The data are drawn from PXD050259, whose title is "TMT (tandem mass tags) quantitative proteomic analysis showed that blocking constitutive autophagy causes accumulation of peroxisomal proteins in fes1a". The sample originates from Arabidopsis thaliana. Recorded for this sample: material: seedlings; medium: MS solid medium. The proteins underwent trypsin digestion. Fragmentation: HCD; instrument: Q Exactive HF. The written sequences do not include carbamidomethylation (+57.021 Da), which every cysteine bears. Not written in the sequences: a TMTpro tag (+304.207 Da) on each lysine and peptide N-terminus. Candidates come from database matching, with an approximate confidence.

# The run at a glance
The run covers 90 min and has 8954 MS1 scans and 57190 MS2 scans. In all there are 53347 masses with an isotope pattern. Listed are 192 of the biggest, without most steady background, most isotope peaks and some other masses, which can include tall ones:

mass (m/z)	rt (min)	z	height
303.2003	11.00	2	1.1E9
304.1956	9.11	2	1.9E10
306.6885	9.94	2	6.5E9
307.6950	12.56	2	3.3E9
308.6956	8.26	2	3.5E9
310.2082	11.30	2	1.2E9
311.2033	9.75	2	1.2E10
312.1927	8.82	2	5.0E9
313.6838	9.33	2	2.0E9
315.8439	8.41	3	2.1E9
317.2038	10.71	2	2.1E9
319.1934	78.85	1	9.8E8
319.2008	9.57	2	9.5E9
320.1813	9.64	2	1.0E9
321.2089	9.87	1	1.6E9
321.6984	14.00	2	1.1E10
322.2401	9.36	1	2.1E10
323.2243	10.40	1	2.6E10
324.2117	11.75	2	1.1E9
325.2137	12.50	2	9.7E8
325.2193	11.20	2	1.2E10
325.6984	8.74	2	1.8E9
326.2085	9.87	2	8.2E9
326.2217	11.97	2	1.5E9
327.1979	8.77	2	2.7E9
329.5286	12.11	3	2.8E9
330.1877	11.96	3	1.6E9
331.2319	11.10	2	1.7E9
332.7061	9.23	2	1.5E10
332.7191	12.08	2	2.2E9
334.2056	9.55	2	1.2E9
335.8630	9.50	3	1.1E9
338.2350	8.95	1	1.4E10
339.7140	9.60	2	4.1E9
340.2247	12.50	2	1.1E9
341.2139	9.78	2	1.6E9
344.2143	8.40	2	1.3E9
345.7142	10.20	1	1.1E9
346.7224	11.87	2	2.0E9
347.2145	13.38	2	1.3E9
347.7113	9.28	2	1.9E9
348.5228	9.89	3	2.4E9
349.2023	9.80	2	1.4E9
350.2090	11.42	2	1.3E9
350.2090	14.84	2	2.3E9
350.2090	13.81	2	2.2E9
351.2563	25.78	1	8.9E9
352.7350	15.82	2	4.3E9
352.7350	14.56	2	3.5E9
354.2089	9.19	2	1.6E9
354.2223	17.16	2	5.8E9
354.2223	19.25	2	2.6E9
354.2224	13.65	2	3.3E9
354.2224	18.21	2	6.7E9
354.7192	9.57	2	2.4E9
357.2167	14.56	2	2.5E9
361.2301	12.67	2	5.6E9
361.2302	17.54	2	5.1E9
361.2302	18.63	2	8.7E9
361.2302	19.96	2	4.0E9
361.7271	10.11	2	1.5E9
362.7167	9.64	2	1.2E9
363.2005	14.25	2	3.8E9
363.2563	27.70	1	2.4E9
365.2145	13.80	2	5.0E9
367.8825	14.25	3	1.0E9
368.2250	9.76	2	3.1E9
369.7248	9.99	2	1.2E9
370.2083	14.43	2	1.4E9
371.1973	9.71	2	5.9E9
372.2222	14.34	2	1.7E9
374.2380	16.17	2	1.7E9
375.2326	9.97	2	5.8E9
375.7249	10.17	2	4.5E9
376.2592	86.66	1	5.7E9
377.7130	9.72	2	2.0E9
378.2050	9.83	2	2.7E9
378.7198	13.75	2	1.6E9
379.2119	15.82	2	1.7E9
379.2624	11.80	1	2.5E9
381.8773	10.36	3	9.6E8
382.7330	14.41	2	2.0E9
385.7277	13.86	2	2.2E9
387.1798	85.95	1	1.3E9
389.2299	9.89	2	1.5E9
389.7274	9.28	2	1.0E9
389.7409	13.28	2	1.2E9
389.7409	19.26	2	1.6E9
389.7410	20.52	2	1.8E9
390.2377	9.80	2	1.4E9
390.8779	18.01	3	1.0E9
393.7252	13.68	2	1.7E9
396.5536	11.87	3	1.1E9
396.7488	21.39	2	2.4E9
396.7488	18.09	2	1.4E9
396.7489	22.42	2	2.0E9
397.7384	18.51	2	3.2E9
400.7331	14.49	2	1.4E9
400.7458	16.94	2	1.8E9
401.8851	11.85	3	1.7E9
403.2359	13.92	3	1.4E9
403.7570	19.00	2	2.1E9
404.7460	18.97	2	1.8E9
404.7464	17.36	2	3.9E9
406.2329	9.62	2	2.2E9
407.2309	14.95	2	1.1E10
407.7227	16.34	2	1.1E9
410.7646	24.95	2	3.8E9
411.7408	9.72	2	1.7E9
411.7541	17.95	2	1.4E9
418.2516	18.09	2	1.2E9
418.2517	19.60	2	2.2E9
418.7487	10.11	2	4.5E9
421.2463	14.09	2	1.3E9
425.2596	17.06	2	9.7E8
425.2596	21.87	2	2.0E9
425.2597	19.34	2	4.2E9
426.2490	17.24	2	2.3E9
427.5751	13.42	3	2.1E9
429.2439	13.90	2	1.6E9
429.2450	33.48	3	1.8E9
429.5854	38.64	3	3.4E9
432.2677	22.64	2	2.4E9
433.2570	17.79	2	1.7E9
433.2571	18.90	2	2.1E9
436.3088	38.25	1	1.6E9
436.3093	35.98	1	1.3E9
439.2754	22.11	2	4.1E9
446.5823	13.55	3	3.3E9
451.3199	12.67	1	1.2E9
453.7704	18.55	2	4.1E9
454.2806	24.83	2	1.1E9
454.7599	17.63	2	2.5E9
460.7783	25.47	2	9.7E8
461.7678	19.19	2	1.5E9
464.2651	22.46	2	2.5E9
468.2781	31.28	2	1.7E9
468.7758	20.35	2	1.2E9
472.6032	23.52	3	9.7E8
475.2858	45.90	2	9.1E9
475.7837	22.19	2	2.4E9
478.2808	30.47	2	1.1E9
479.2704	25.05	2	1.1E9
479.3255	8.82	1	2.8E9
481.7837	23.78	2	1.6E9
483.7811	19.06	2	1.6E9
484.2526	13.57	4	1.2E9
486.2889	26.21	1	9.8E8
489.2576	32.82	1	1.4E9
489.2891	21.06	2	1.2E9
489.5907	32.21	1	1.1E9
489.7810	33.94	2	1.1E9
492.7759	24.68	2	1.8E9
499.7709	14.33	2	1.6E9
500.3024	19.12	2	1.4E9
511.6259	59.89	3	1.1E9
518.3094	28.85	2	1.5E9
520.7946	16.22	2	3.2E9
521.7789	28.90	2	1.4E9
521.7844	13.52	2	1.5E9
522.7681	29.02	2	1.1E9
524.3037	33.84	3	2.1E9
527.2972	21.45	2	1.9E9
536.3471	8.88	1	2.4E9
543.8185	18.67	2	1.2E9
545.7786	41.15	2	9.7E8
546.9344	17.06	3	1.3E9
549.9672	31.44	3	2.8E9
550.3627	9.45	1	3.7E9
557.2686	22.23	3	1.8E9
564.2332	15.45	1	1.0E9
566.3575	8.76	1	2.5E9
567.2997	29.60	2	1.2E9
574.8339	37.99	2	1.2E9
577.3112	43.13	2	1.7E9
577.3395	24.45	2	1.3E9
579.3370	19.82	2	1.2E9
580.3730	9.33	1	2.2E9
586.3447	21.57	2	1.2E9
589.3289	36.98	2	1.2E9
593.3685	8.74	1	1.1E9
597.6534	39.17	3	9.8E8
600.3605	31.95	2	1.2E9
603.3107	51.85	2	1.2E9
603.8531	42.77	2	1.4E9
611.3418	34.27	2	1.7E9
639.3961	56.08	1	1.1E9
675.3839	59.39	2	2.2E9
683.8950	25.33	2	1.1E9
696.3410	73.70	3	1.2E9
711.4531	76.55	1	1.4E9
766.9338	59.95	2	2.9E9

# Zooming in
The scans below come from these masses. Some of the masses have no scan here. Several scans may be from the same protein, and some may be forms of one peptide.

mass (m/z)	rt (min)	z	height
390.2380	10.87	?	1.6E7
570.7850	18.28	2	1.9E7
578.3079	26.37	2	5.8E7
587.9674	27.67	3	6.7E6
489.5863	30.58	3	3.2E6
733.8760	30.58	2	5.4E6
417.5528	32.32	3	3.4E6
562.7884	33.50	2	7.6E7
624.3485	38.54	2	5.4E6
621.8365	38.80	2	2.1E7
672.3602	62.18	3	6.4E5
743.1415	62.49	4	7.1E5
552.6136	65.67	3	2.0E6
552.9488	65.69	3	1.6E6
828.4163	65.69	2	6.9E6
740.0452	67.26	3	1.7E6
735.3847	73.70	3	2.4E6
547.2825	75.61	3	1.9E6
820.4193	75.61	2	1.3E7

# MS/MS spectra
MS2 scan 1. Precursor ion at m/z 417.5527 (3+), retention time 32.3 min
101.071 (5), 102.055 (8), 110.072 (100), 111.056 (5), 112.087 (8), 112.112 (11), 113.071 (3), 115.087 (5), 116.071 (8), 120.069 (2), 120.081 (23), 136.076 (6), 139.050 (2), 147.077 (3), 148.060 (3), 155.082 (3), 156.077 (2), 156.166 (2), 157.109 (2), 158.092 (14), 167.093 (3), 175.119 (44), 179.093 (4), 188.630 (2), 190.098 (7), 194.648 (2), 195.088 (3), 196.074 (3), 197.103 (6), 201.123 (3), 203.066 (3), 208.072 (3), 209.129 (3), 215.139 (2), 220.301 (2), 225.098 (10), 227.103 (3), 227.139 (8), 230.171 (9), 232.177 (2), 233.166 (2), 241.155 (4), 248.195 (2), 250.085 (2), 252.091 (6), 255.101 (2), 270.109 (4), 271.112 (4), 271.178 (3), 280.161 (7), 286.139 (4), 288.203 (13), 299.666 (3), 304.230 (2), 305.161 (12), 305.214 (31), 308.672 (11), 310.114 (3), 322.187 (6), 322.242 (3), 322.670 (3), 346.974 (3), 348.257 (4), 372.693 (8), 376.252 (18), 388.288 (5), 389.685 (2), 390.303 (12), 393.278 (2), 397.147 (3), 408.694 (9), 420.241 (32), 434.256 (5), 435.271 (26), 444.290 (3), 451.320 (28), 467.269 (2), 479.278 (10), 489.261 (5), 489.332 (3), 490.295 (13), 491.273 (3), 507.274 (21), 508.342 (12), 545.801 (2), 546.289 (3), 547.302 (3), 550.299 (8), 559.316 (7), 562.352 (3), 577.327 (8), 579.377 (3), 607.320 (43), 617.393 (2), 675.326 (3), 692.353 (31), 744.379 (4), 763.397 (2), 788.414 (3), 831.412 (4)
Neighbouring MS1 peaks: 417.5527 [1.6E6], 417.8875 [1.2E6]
Putative peptide: DSHGDIFR
P(correct): 0.99
Marked peaks:
immonium H 110.072
immonium R-NH3 112.087
immonium F 120.081
y1-H2O 157.109
y1-NH3 158.092
internal HG-CO 167.093
y1 175.119
internal HG 195.088
internal SH-CO 197.103
internal SH 225.098
internal GDI 286.139
y2-NH3 305.161
intact tag 305.214
internal HGD 310.114
y2 322.187
b3 2+ 322.670
y6 2+ 372.693
internal SHGD 397.147
b5 2+ 408.694
b1 420.241
y3 435.271
a2 479.278
b2-H2O 489.261
b2 507.274
y4 550.299
y5 607.320
y6 744.379
y7 831.412

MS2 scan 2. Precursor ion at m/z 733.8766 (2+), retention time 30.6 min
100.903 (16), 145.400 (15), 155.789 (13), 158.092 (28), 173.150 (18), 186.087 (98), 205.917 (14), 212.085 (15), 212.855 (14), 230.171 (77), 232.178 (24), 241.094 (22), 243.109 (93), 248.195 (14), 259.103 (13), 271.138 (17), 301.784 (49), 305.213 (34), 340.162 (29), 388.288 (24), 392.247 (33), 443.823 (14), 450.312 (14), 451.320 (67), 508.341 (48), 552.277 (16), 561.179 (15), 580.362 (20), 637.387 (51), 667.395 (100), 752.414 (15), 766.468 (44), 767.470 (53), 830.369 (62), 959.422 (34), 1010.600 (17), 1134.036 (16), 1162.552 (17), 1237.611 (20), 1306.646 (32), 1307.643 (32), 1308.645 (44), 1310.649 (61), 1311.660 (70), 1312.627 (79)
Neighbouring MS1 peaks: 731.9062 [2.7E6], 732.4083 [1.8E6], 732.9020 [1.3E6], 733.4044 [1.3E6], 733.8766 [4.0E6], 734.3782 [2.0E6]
Putative peptide: SCYDEGK
P(correct): 0.99
Marked peaks:
intact tag 305.213
b1 392.247
y1 451.320
y2 508.341
b2 552.277
y3 637.387
y4 752.414
b4 830.369
b5 959.422

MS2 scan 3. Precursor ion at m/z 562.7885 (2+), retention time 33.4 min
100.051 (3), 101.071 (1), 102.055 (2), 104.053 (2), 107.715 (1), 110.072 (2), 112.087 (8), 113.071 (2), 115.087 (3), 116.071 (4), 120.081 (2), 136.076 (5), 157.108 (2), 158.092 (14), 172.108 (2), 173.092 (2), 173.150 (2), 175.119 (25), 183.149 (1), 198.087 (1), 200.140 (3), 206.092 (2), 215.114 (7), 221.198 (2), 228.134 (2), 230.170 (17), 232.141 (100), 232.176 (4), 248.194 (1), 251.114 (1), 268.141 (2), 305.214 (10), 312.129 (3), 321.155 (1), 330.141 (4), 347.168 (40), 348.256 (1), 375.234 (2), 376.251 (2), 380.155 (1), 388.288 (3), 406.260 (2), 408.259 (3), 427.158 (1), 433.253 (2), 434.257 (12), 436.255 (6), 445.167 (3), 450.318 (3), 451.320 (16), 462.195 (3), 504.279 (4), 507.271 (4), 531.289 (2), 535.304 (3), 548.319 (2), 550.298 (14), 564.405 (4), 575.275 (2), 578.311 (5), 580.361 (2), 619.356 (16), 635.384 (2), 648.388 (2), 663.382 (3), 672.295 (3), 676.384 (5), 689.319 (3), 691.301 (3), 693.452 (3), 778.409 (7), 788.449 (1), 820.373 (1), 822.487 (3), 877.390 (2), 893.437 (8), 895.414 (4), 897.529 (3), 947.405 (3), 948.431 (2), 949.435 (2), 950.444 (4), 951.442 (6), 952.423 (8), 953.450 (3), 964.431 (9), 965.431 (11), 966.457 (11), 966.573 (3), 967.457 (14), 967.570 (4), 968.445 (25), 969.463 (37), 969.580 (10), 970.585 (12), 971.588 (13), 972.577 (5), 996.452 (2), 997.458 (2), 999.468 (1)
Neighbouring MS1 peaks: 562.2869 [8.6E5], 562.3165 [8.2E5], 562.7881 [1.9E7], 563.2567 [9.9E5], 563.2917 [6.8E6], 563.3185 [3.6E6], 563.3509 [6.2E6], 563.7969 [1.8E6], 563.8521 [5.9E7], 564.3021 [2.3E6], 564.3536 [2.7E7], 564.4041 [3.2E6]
Putative peptide: MNIDDGR
P(correct): 0.99
Marked peaks:
immonium M 104.053
immonium R-NH3 112.087
y1-H2O 157.108
y1-NH3 158.092
y1 175.119
y2-NH3 215.114
y2 232.141
intact tag 305.214
y3-NH3 330.141
y3 347.168
a1 408.259
b1 436.255
y4-NH3 445.167
y4 462.195
b2 550.298
y5 575.275
a3 635.384
b3 663.382
y6-NH3 672.295
y6 689.319
b4 778.409
b5 893.437

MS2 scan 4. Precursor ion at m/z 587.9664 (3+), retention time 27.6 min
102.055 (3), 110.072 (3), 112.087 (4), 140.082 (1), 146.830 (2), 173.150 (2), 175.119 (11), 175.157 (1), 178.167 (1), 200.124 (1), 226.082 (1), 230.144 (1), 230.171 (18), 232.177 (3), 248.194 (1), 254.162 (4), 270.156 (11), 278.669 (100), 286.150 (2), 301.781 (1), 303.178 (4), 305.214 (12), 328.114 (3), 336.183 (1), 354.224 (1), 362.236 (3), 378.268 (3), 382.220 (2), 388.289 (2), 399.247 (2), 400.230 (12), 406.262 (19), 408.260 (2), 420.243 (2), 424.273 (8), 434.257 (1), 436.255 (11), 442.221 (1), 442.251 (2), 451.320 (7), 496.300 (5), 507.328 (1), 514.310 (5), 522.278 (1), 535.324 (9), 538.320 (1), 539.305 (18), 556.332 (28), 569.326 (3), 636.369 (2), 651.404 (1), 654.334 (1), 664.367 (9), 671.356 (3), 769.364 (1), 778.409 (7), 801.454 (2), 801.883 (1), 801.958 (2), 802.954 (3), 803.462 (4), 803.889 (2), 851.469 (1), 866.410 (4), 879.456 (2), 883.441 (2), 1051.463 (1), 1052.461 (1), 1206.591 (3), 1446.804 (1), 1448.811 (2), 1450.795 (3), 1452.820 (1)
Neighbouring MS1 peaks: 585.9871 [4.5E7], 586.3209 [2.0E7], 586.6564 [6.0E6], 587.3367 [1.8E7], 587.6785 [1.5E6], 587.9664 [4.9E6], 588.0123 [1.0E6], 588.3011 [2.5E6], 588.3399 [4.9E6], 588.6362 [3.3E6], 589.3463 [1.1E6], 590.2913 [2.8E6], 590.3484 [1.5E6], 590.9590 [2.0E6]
Putative peptide: MVENTPDDPRQR
P(correct): 0.99
Marked peaks:
immonium E 102.055
immonium R-NH3 112.087
y1 175.119
y3 2+ 230.144
internal PR 254.162
y4-NH3 2+ 270.156
y4 2+ 278.669
y2-NH3 286.150
y2 303.178
intact tag 305.214
internal PDD 328.114
y5 2+ 336.183
internal PRQ 382.220
a1 408.260
b1 436.255
y7 2+ 442.221
y3-NH3 442.251
a2 507.328
b2 535.324
y4-H2O 538.320
y4-NH3 539.305
y4 556.332
a3 636.369
y5-NH3 654.334
b3 664.367
y5 671.356
y6-NH3 769.364
b4 778.409
y7-NH3 866.410
b5 879.456
y7 883.441

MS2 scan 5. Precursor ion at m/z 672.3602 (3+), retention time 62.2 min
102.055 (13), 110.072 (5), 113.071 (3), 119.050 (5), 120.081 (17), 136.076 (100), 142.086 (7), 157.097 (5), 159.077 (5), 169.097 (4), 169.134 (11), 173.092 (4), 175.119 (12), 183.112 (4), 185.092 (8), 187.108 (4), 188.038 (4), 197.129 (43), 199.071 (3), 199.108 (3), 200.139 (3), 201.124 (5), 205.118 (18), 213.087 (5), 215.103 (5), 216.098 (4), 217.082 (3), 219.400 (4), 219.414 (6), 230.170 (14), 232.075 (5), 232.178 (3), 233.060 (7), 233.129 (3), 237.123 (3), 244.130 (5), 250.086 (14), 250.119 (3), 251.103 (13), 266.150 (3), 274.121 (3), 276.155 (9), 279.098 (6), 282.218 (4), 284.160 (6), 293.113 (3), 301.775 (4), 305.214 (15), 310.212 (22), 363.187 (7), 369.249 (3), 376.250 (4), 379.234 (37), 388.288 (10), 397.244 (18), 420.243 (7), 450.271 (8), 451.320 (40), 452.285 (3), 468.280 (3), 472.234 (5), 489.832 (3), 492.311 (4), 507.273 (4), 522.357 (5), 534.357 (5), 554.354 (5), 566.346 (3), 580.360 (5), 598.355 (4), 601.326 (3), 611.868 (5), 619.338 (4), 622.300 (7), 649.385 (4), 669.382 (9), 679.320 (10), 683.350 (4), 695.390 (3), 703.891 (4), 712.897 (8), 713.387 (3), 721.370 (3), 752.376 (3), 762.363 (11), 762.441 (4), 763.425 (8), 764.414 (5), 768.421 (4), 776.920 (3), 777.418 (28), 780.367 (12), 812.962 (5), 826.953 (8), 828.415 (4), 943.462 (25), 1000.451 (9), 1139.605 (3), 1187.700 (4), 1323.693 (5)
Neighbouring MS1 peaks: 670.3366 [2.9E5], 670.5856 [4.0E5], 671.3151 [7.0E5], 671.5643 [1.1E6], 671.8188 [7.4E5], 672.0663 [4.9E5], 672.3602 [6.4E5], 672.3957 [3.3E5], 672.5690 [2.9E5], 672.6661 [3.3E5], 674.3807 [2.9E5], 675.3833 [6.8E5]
Putative peptide: QKLEDDSEVLCA
P(correct): 0.90
Marked peaks:
immonium E 102.055
y2-H2O 232.075
y2 250.086
intact tag 305.214
b3 2+ 489.832
b4 2+ 554.354
b5 2+ 611.868
b6 2+ 669.382
b7-H2O 2+ 703.891
b7 2+ 712.897
b8 2+ 777.418
b9 2+ 826.953
Probably mixed in: DSDGTYGVVDYTNYDDM(+15.99)K (4+, m/z 671.32): y1 451.320, b2 507.273, y2 598.355, b3 622.300, b4 679.320, b5 780.367, b7 1000.451

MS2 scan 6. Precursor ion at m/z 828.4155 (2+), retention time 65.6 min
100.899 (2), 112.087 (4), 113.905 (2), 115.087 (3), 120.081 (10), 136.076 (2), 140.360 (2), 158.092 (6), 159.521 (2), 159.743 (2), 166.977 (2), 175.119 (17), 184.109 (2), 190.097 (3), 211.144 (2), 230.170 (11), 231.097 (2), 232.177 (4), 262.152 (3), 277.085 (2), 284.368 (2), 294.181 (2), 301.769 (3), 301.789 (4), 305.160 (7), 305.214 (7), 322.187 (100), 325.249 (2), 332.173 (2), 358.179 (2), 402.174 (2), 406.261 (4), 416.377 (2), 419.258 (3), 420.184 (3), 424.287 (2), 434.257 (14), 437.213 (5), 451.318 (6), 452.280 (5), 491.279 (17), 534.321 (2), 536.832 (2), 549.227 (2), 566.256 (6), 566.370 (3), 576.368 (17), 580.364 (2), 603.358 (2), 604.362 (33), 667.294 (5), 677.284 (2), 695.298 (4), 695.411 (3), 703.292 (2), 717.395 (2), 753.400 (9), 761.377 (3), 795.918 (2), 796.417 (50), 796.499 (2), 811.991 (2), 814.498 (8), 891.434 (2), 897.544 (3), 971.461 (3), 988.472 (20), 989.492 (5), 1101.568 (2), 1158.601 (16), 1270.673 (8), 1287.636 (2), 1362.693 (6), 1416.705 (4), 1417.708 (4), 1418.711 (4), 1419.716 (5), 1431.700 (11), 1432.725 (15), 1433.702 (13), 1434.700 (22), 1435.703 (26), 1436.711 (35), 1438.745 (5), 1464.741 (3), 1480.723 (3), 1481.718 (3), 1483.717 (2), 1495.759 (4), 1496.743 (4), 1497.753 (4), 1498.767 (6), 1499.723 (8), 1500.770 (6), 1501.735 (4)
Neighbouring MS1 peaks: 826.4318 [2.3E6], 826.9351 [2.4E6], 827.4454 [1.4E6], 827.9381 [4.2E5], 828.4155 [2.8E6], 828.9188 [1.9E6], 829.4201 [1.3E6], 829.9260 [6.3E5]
Putative peptide: EGLPLM(+15.99)EEDFR
P(correct): 0.99
Marked peaks:
immonium R-NH3 112.087
immonium F 120.081
y1-NH3 158.092
y1 175.119
y2-NH3 305.160
intact tag 305.214
y2 322.187
internal PLM(+15.99) 358.179
a1 406.261
y3-NH3 420.184
b1 434.257
y3 437.213
b2 491.279
y4-NH3 549.227
y4 566.256
a3 576.368
b3 604.362
y5-H2O 677.284
y5 695.298
precursor-CH4SO 2+ 796.417
b5 814.498
y8-CH4SO 988.472
b10-CH4SO 1417.708
b10-CH4SO 13C 1418.711
b10-CH4SO 13C2 1419.716
b10 1481.718

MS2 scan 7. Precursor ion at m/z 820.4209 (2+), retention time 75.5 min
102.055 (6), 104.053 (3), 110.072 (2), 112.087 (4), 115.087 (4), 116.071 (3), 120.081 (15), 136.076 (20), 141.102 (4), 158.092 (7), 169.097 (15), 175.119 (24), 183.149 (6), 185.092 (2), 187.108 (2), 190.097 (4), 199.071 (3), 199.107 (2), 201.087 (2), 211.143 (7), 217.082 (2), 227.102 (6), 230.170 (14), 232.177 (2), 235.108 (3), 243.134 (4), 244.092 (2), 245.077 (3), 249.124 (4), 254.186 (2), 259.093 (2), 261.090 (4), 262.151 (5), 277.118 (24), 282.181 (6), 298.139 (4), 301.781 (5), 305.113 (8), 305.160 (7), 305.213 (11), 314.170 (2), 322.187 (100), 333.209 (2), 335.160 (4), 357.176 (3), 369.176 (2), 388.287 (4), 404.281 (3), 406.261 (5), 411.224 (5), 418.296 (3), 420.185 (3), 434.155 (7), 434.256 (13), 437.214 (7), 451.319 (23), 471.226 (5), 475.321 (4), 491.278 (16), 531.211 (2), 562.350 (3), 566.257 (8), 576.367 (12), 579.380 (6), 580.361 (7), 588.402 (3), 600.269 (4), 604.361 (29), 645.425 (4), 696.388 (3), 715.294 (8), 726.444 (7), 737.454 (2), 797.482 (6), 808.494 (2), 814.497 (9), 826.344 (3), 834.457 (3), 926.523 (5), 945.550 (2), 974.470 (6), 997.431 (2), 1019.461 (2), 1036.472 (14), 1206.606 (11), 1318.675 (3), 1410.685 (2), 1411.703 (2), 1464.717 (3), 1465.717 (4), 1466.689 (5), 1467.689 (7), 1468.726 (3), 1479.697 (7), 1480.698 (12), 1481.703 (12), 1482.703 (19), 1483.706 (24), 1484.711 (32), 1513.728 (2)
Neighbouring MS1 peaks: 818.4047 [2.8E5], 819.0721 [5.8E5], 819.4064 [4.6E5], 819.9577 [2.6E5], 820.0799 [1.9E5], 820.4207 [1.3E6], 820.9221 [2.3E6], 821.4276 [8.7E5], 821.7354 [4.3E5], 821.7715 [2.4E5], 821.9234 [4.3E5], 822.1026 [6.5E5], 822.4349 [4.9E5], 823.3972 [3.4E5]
Compared with scan 6, this peptide measures about 15.99 Da lighter. Recurring here: that scan's b1, b2, b3, b5, y1, y2, y3 and y4. Shifted by that mass: that scan's b10 to 1465.717.
Putative peptide: EGLPLMEEDFR
P(correct): 0.99
Marked peaks:
immonium E 102.055
immonium M 104.053
immonium R-NH3 112.087
immonium F 120.081
y1-NH3 158.092
y1 175.119
y2-NH3 305.160
intact tag 305.213
y2 322.187
a1 406.261
y3-NH3 420.185
b1 434.256
y3 437.214
internal PLME 471.226
b2 491.278
y4 566.257
a3 576.367
internal PLMEE 600.269
b3 604.361
internal PLMEED 715.294
b5 814.497
y6 826.344
y8 1036.472
b10 1465.717

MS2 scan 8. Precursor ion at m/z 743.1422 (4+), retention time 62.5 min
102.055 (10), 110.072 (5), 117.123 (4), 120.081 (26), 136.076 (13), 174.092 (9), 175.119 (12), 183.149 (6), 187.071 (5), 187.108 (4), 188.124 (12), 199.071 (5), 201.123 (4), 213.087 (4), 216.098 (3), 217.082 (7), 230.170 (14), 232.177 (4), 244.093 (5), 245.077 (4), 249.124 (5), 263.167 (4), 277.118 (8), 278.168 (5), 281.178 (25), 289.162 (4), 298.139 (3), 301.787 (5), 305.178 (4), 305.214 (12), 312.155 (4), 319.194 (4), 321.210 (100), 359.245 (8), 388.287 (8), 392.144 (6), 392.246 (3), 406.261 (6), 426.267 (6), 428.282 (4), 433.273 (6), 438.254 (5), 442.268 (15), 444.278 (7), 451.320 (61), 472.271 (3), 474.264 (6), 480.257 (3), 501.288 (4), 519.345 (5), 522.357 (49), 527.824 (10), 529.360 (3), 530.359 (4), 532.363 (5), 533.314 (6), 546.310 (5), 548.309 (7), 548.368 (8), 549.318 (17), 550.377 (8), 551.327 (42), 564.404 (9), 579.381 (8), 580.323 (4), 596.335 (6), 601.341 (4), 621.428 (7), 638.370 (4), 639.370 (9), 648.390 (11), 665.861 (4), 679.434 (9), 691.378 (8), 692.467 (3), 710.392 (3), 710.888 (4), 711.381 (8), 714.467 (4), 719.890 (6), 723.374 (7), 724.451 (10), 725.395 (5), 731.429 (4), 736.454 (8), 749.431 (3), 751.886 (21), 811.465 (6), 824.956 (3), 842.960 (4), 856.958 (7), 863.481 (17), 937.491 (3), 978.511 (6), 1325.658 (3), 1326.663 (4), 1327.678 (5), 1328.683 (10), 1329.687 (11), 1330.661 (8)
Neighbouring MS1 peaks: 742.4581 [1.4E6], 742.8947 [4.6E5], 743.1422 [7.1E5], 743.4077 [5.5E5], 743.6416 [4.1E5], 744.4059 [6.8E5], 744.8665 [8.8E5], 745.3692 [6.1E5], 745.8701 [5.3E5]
Putative peptide: SETKM(+15.99)EDGPIGGEFEDVAK isolated at M+2
P(correct): 0.99
Marked peaks:
immonium E 102.055
immonium F 120.081
internal GGE 244.093
intact tag 305.214
internal FED 392.144
b1 392.246
y1 451.320
y2 522.357
b4 2+ 527.824
b5 2+ 601.341
y3 621.428
b6 2+ 665.861
b7 2+ 723.374
y4 736.454
b8 2+ 751.886
b10 2+ 856.958

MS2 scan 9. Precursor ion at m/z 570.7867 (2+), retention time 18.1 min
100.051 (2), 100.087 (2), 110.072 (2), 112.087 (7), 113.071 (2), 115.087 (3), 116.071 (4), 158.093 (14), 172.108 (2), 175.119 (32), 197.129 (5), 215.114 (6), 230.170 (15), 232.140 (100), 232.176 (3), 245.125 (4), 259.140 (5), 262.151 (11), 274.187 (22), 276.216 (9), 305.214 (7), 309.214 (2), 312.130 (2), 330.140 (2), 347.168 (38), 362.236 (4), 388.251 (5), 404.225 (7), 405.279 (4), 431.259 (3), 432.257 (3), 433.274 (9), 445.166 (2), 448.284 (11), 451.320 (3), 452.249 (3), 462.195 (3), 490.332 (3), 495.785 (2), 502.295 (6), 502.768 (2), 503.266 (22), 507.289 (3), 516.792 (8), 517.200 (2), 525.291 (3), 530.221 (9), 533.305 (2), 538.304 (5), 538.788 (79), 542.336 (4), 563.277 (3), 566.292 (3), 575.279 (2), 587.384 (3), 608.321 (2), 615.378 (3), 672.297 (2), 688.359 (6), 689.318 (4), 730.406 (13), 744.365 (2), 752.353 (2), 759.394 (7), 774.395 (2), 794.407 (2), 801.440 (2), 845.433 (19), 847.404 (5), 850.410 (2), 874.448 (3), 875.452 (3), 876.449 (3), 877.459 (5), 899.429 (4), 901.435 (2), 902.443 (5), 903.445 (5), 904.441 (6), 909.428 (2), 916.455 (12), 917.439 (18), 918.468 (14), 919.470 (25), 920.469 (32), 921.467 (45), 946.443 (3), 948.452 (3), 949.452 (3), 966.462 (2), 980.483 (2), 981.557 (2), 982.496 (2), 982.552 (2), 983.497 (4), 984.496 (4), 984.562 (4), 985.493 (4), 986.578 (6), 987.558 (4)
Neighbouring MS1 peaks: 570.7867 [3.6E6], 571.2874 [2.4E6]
Compared with scan 3, the neutral mass is about 16.00 Da heavier. Shared peaks include scan 3's y1, y2, y3, y4, y5 and y6. Shifted by that mass: scan 3's b1 to 452.249, b2 to 566.292, b4 to 794.407, b5 to 909.428.
Putative peptide: M(+15.99)NIDDGR
P(correct): 0.99
Marked peaks:
immonium R-NH3 112.087
y1-NH3 158.093
y1 175.119
y2-NH3 215.114
y2 232.140
intact tag 305.214
y3-NH3 330.140
y3 347.168
y4-NH3 445.166
b1 452.249
y4 462.195
b2-CH4SO 502.295
a2 538.304
precursor-CH4SO 2+ 538.788
b2 566.292
y5 575.279
b3-CH4SO 615.378
y6-NH3 672.297
y6 689.318
b4-CH4SO 730.406
b4 794.407
b5-CH4SO 845.433
b5 909.428
b6-H2O 948.452
b6-H2O 13C 949.452
b6 966.462

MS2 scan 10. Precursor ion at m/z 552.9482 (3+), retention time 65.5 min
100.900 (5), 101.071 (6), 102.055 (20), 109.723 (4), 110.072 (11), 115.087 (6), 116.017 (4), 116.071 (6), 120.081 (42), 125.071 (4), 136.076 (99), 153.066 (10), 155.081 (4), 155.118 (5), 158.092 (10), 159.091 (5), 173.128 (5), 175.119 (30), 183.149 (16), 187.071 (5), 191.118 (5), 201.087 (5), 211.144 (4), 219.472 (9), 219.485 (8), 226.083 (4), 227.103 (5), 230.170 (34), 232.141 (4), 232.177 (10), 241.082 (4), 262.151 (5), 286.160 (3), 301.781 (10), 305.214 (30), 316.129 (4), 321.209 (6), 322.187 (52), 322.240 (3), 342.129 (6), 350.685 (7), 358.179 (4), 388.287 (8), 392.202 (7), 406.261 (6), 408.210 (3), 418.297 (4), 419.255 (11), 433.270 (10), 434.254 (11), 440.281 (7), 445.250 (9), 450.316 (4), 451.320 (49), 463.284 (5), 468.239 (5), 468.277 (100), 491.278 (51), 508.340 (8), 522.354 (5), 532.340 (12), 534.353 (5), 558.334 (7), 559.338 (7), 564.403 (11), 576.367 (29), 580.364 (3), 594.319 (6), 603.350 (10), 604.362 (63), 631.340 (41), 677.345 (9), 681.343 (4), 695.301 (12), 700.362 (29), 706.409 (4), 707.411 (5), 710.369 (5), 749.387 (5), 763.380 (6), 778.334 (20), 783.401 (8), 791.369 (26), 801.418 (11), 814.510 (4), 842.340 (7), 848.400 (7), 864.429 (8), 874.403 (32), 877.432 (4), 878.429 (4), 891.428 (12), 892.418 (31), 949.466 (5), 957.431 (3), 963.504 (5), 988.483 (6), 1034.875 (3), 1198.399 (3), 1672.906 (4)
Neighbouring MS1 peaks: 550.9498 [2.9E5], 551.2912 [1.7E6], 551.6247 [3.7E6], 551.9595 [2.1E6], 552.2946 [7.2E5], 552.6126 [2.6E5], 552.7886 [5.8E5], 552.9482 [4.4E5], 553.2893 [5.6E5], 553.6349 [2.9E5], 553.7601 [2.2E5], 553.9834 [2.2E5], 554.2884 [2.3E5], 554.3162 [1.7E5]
Putative peptide: EGLPLM(+15.99)EEDFR isolated at M+1
P(correct): 0.99
Marked peaks:
immonium E 102.055
immonium F 120.081
y1-NH3 158.092
y1 175.119
intact tag 305.214
y2 322.187
internal PLM(+15.99) 358.179
a1 406.261
b1 434.254
a2 463.284
b2 491.278
a3 576.367
b3 604.362
y5 695.301
y6-CH4SO 778.334
b5 814.510
y6 842.340

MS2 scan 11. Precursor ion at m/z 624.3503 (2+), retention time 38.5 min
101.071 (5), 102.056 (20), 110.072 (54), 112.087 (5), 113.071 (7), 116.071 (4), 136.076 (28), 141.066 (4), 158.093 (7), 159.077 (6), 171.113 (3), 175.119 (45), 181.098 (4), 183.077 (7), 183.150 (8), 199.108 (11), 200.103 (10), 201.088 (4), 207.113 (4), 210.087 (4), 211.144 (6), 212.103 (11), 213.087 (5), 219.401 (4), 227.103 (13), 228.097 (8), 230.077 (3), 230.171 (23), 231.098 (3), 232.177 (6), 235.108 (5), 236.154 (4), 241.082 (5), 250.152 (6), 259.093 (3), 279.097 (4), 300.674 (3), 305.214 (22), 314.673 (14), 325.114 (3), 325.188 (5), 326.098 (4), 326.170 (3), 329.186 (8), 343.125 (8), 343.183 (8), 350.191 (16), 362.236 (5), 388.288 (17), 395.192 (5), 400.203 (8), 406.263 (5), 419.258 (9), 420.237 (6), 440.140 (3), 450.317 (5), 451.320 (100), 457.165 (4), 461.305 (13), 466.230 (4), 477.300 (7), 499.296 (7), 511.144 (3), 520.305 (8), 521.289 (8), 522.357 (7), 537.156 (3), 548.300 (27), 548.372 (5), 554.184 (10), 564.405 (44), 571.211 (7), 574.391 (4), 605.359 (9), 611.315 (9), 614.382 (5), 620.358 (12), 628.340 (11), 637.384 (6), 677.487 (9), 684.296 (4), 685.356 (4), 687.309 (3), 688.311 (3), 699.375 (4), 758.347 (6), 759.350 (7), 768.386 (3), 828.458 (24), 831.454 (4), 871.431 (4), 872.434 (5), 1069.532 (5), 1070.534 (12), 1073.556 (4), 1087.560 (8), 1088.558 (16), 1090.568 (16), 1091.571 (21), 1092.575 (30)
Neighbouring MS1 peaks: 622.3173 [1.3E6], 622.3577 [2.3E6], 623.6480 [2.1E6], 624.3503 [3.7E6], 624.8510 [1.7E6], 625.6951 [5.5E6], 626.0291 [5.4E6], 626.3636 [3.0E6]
Putative peptide: DTVPNIER
P(correct): 0.30
Marked peaks:
immonium E 102.056
immonium R-NH3 112.087
y1-NH3 158.093
y1 175.119
intact tag 305.214
y5 2+ 314.673
b1 420.237
b2 521.289
y5-NH3 611.315
b3 620.358
y5 628.340
y7 828.458
b5 831.454
Probably mixed in: NEHNPTIAYAYDR (3+, m/z 623.31): b2 548.300, b3 685.356, y5 687.309, y6 758.347, y7 871.431, y9 1069.532

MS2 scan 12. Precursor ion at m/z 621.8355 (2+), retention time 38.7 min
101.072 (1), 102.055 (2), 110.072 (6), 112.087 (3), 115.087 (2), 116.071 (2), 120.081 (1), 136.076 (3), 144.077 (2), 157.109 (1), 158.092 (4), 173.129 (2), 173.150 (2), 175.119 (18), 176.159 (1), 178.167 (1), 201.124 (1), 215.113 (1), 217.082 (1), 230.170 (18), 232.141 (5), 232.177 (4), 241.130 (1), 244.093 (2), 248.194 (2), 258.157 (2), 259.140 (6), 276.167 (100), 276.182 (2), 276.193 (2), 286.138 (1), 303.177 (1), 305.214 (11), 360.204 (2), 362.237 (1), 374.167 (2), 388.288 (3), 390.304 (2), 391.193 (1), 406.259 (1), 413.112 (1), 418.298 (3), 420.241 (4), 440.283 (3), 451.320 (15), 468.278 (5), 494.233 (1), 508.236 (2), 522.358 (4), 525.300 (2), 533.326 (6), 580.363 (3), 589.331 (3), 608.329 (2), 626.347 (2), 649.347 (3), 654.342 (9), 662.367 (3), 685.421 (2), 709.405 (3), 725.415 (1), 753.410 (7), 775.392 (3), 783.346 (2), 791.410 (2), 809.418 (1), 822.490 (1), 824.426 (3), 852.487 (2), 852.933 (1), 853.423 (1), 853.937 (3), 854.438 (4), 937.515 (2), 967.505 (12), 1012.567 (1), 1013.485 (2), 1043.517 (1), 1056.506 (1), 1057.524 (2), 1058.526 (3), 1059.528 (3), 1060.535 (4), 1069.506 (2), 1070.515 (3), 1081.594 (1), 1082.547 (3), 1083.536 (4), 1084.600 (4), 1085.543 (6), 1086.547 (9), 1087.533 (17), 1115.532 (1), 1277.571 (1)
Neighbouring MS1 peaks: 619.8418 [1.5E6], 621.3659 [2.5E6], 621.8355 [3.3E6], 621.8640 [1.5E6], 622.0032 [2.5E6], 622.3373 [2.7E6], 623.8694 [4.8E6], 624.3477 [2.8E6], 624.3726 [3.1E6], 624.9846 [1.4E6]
Putative peptide: YGEVVDTR
P(correct): 0.99
Marked peaks:
immonium E 102.055
immonium R-NH3 112.087
immonium Y 136.076
y1-H2O 157.109
y1-NH3 158.092
y1 175.119
internal DT 217.082
y2-H2O 258.157
y2-NH3 259.140
y2 276.167
internal GEV 286.138
intact tag 305.214
y3-NH3 374.167
y3 391.193
a1 440.283
b1 468.278
b2 525.300
y5 589.331
a3 626.347
b3 654.342
a4 725.415
b4 753.410
y7 775.392
b5 852.487
b6 967.505

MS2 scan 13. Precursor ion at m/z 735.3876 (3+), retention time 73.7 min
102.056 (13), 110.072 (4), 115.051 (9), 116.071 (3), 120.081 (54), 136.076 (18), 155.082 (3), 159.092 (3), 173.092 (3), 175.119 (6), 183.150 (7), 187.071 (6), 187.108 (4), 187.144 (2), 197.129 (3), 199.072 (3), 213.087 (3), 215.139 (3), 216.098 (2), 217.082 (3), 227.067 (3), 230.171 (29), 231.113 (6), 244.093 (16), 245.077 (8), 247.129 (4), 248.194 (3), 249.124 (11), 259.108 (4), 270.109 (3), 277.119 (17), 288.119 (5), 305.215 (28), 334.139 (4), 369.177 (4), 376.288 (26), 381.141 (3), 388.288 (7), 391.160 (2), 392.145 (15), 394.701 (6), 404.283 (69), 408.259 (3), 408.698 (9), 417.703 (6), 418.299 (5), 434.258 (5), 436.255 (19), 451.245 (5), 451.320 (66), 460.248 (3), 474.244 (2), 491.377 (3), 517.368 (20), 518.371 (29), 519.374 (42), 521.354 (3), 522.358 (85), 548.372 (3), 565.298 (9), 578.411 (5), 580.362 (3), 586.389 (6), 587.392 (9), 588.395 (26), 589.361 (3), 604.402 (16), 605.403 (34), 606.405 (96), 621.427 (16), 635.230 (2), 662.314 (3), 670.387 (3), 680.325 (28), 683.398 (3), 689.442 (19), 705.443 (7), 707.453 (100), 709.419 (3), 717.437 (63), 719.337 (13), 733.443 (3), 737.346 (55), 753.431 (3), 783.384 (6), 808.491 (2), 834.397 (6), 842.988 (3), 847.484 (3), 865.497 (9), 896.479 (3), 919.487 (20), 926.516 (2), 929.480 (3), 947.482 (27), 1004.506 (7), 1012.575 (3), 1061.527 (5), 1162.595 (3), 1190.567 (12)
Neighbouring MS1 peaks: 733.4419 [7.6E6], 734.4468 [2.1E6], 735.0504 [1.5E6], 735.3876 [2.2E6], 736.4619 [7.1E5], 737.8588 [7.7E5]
Putative peptide: MEDGPIGGEFEDVAK isolated at M+2
P(correct): 0.90
Marked peaks:
immonium E 102.056
immonium F 120.081
internal GGE 244.093
internal DGP 270.109
intact tag 305.215
internal GEF 334.139
internal GGEF 391.160
internal FED 392.145
a1 408.259
b1 436.255
y1 451.320
y2 522.358
b2 565.298
y3-NH3 604.402
y3-NH3 13C 605.403
y3-NH3 13C2 606.405
y3 621.427
b3-H2O 662.314
b3 680.325
b4-H2O 719.337
b4 737.346
b5 834.397
y5-H2O 847.484
y5 865.497
a6 919.487
b6-H2O 929.480
b6 947.482
b7 1004.506
b8 1061.527
b9 1190.567

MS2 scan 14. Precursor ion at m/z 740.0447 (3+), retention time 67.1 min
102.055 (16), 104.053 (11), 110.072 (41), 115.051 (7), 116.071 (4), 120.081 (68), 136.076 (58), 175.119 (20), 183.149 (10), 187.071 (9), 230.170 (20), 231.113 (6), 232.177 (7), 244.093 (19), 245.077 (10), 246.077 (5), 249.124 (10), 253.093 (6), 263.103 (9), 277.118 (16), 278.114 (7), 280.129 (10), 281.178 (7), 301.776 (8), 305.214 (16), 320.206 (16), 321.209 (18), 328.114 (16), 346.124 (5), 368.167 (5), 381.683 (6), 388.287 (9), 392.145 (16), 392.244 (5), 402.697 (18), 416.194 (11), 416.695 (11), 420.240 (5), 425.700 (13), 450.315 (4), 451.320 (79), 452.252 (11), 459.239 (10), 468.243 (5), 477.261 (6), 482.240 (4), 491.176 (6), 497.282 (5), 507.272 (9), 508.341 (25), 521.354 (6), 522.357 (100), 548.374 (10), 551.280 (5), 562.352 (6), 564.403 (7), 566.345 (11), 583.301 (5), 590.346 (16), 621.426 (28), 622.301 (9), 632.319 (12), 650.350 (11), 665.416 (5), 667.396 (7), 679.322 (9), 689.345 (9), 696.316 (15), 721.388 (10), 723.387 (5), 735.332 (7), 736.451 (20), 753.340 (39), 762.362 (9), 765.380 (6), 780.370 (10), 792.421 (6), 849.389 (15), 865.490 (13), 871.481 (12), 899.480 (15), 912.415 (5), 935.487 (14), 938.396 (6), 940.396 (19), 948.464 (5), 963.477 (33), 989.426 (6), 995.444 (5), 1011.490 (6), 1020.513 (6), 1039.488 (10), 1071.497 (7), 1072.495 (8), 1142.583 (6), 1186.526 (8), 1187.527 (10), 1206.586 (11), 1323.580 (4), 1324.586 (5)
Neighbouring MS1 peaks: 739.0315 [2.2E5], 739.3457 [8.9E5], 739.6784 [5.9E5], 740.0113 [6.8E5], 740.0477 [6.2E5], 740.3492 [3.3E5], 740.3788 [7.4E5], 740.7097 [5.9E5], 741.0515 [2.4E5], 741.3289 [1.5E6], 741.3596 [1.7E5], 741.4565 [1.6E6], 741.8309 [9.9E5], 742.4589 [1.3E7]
Putative peptide: M(+15.99)EDGPIGGEFEDVAK
P(correct): 0.99
Marked peaks:
immonium E 102.055
immonium M 104.053
immonium F 120.081
internal GGE 244.093
intact tag 305.214
internal FED 392.145
y1 451.320
b1 452.252
y2 522.357
y3 621.426
b3-CH4SO 632.319
b4-CH4SO 689.345
b3 696.316
b4-H2O 735.332
y4 736.451
b4 753.340
y5 865.490
b6-CH4SO 899.480
a6 935.487
b6 963.477
Probably mixed in: DGLMATHDEETENFFR (3+, m/z 739.35): y1 175.119, b2 477.261, y4 583.301, b3 590.346, b4 721.388, b5 792.421

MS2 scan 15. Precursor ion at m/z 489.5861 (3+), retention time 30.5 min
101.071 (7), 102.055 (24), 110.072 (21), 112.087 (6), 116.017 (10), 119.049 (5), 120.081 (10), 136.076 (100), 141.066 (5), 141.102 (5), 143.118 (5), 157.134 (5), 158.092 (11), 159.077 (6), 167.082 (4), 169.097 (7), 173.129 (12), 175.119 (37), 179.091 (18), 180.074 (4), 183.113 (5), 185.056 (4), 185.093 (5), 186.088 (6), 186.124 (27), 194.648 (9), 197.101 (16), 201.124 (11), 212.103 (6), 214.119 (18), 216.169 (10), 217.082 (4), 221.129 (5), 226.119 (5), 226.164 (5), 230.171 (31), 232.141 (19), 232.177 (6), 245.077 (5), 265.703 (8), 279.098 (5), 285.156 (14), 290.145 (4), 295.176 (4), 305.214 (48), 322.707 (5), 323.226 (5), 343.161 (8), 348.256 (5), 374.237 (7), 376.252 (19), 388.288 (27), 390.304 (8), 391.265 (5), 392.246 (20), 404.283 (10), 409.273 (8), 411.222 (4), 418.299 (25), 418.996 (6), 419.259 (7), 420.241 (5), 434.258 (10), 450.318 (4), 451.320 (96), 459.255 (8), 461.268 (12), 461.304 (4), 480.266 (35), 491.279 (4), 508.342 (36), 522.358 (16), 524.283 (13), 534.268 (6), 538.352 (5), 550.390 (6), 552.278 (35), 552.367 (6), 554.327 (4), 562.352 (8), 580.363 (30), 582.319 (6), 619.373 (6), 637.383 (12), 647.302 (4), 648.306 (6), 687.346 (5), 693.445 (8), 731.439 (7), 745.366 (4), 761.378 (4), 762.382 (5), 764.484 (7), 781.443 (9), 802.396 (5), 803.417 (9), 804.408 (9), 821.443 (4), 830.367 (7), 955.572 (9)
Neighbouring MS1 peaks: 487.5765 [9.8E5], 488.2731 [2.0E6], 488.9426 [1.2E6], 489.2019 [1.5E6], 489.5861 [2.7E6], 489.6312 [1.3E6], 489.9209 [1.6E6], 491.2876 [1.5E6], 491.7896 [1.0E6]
Same neutral mass as scan 2, in a different charge state and at about the same time. Shared peaks include that scan's b1, b2, b4, y1, y2 and y3.
Putative peptide: SCYDEGK
P(correct): 0.95
Marked peaks:
immonium E 102.055
immonium Y 136.076
y1 2+ 226.164
intact tag 305.214
b1 392.246
y1 451.320
y2 508.342
a2 524.283
b2-H2O 534.268
b2 552.278
y3-H2O 619.373
y3 637.383
a3 687.346
b4 830.367

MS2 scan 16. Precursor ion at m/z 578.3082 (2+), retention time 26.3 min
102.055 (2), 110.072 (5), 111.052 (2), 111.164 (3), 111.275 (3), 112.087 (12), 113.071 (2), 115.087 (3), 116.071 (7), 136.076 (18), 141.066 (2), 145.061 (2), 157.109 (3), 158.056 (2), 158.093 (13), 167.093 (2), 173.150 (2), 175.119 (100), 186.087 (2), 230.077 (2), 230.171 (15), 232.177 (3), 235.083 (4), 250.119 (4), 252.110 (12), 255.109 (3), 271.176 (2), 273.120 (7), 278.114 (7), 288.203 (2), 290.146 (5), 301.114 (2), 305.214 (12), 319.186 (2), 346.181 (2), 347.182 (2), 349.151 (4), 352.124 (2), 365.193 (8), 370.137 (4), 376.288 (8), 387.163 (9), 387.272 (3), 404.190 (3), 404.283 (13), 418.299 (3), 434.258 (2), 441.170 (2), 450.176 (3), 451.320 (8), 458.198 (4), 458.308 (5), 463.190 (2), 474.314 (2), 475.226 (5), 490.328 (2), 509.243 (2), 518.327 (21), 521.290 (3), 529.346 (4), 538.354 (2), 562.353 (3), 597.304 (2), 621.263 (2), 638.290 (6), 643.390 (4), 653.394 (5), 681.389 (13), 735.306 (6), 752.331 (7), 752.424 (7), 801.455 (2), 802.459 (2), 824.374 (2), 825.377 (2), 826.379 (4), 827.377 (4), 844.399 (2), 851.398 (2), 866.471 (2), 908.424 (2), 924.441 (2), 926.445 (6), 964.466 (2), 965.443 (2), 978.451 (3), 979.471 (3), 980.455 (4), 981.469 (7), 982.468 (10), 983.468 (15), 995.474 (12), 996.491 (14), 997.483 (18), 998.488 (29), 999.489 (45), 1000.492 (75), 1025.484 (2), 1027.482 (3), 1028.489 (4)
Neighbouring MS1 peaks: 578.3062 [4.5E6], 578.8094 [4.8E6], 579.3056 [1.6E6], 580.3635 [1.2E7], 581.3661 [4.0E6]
Putative peptide: VNYANDR
P(correct): 0.99
Marked peaks:
immonium R-NH3 112.087
immonium Y 136.076
y1-H2O 157.109
y1-NH3 158.093
y1 175.119
y2-NH3 273.120
y2 290.146
internal AND 301.114
intact tag 305.214
internal NYA 349.151
a1 376.288
y3-NH3 387.163
y3 404.190
b1 404.283
y4-NH3 458.198
internal NYAN 463.190
y4 475.226
a2 490.328
b2 518.327
y5-NH3 621.263
y5 638.290
a3 653.394
b3 681.389
y6-NH3 735.306
y6 752.331
b4 752.424
b5 866.471
b6-NH3 964.466

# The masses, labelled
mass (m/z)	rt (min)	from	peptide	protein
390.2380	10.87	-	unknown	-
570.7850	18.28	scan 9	M(+15.99)NIDDGR	UXS3 (or a close relative)
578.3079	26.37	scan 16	VNYANDR	RBG3
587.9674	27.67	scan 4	MVENTPDDPRQR	UXS3 (or a close relative)
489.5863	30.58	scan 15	SCYDEGK	UXS3 (or a close relative)
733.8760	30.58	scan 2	SCYDEGK	UXS3 (or a close relative)
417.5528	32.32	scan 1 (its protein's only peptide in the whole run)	DSHGDIFR	ALDH6B2 (rests on one peptide)
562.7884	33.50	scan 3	MNIDDGR	UXS3 (or a close relative)
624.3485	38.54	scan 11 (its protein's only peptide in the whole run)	DTVPNIER (only a guess)	VPS28-2, if the peptide is right (rests on one peptide)
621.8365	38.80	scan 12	YGEVVDTR	RBG3
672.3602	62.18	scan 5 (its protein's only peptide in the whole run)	QKLEDDSEVLCA	gpmA1 (rests on one peptide)
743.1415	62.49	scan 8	SETKM(+15.99)EDGPIGGEFEDVAK isolated at M+2	RBG3
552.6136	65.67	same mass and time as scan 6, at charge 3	EGLPLM(+15.99)EEDFR	UXS3 (or a close relative)
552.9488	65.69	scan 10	EGLPLM(+15.99)EEDFR isolated at M+1	UXS3 (or a close relative)
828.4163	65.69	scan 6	EGLPLM(+15.99)EEDFR	UXS3 (or a close relative)
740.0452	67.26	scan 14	M(+15.99)EDGPIGGEFEDVAK	RBG3
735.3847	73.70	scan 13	MEDGPIGGEFEDVAK isolated at M+2	RBG3
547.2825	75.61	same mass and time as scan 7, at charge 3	EGLPLMEEDFR	UXS3 (or a close relative)
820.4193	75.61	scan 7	EGLPLMEEDFR	UXS3 (or a close relative)

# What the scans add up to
- Scans 2, 3, 4, 6, 7, 9, 10 and 15: 4 peptides of UDP-glucuronic acid decarboxylase 3 (UXS3, Q9FIE8). These scans cover residues 171-177, 208-214, 292-303 and 324-334 of its 342 residues. Each could also come from a close relative.
- Scans 8, 12, 13, 14 and 16: 4 peptides of Glycine-rich RNA-binding protein 3, mitochondrial (RBG3, Q9FNR1). These scans cover residues 63-70, 113-119 and 289-307 of its 309 residues.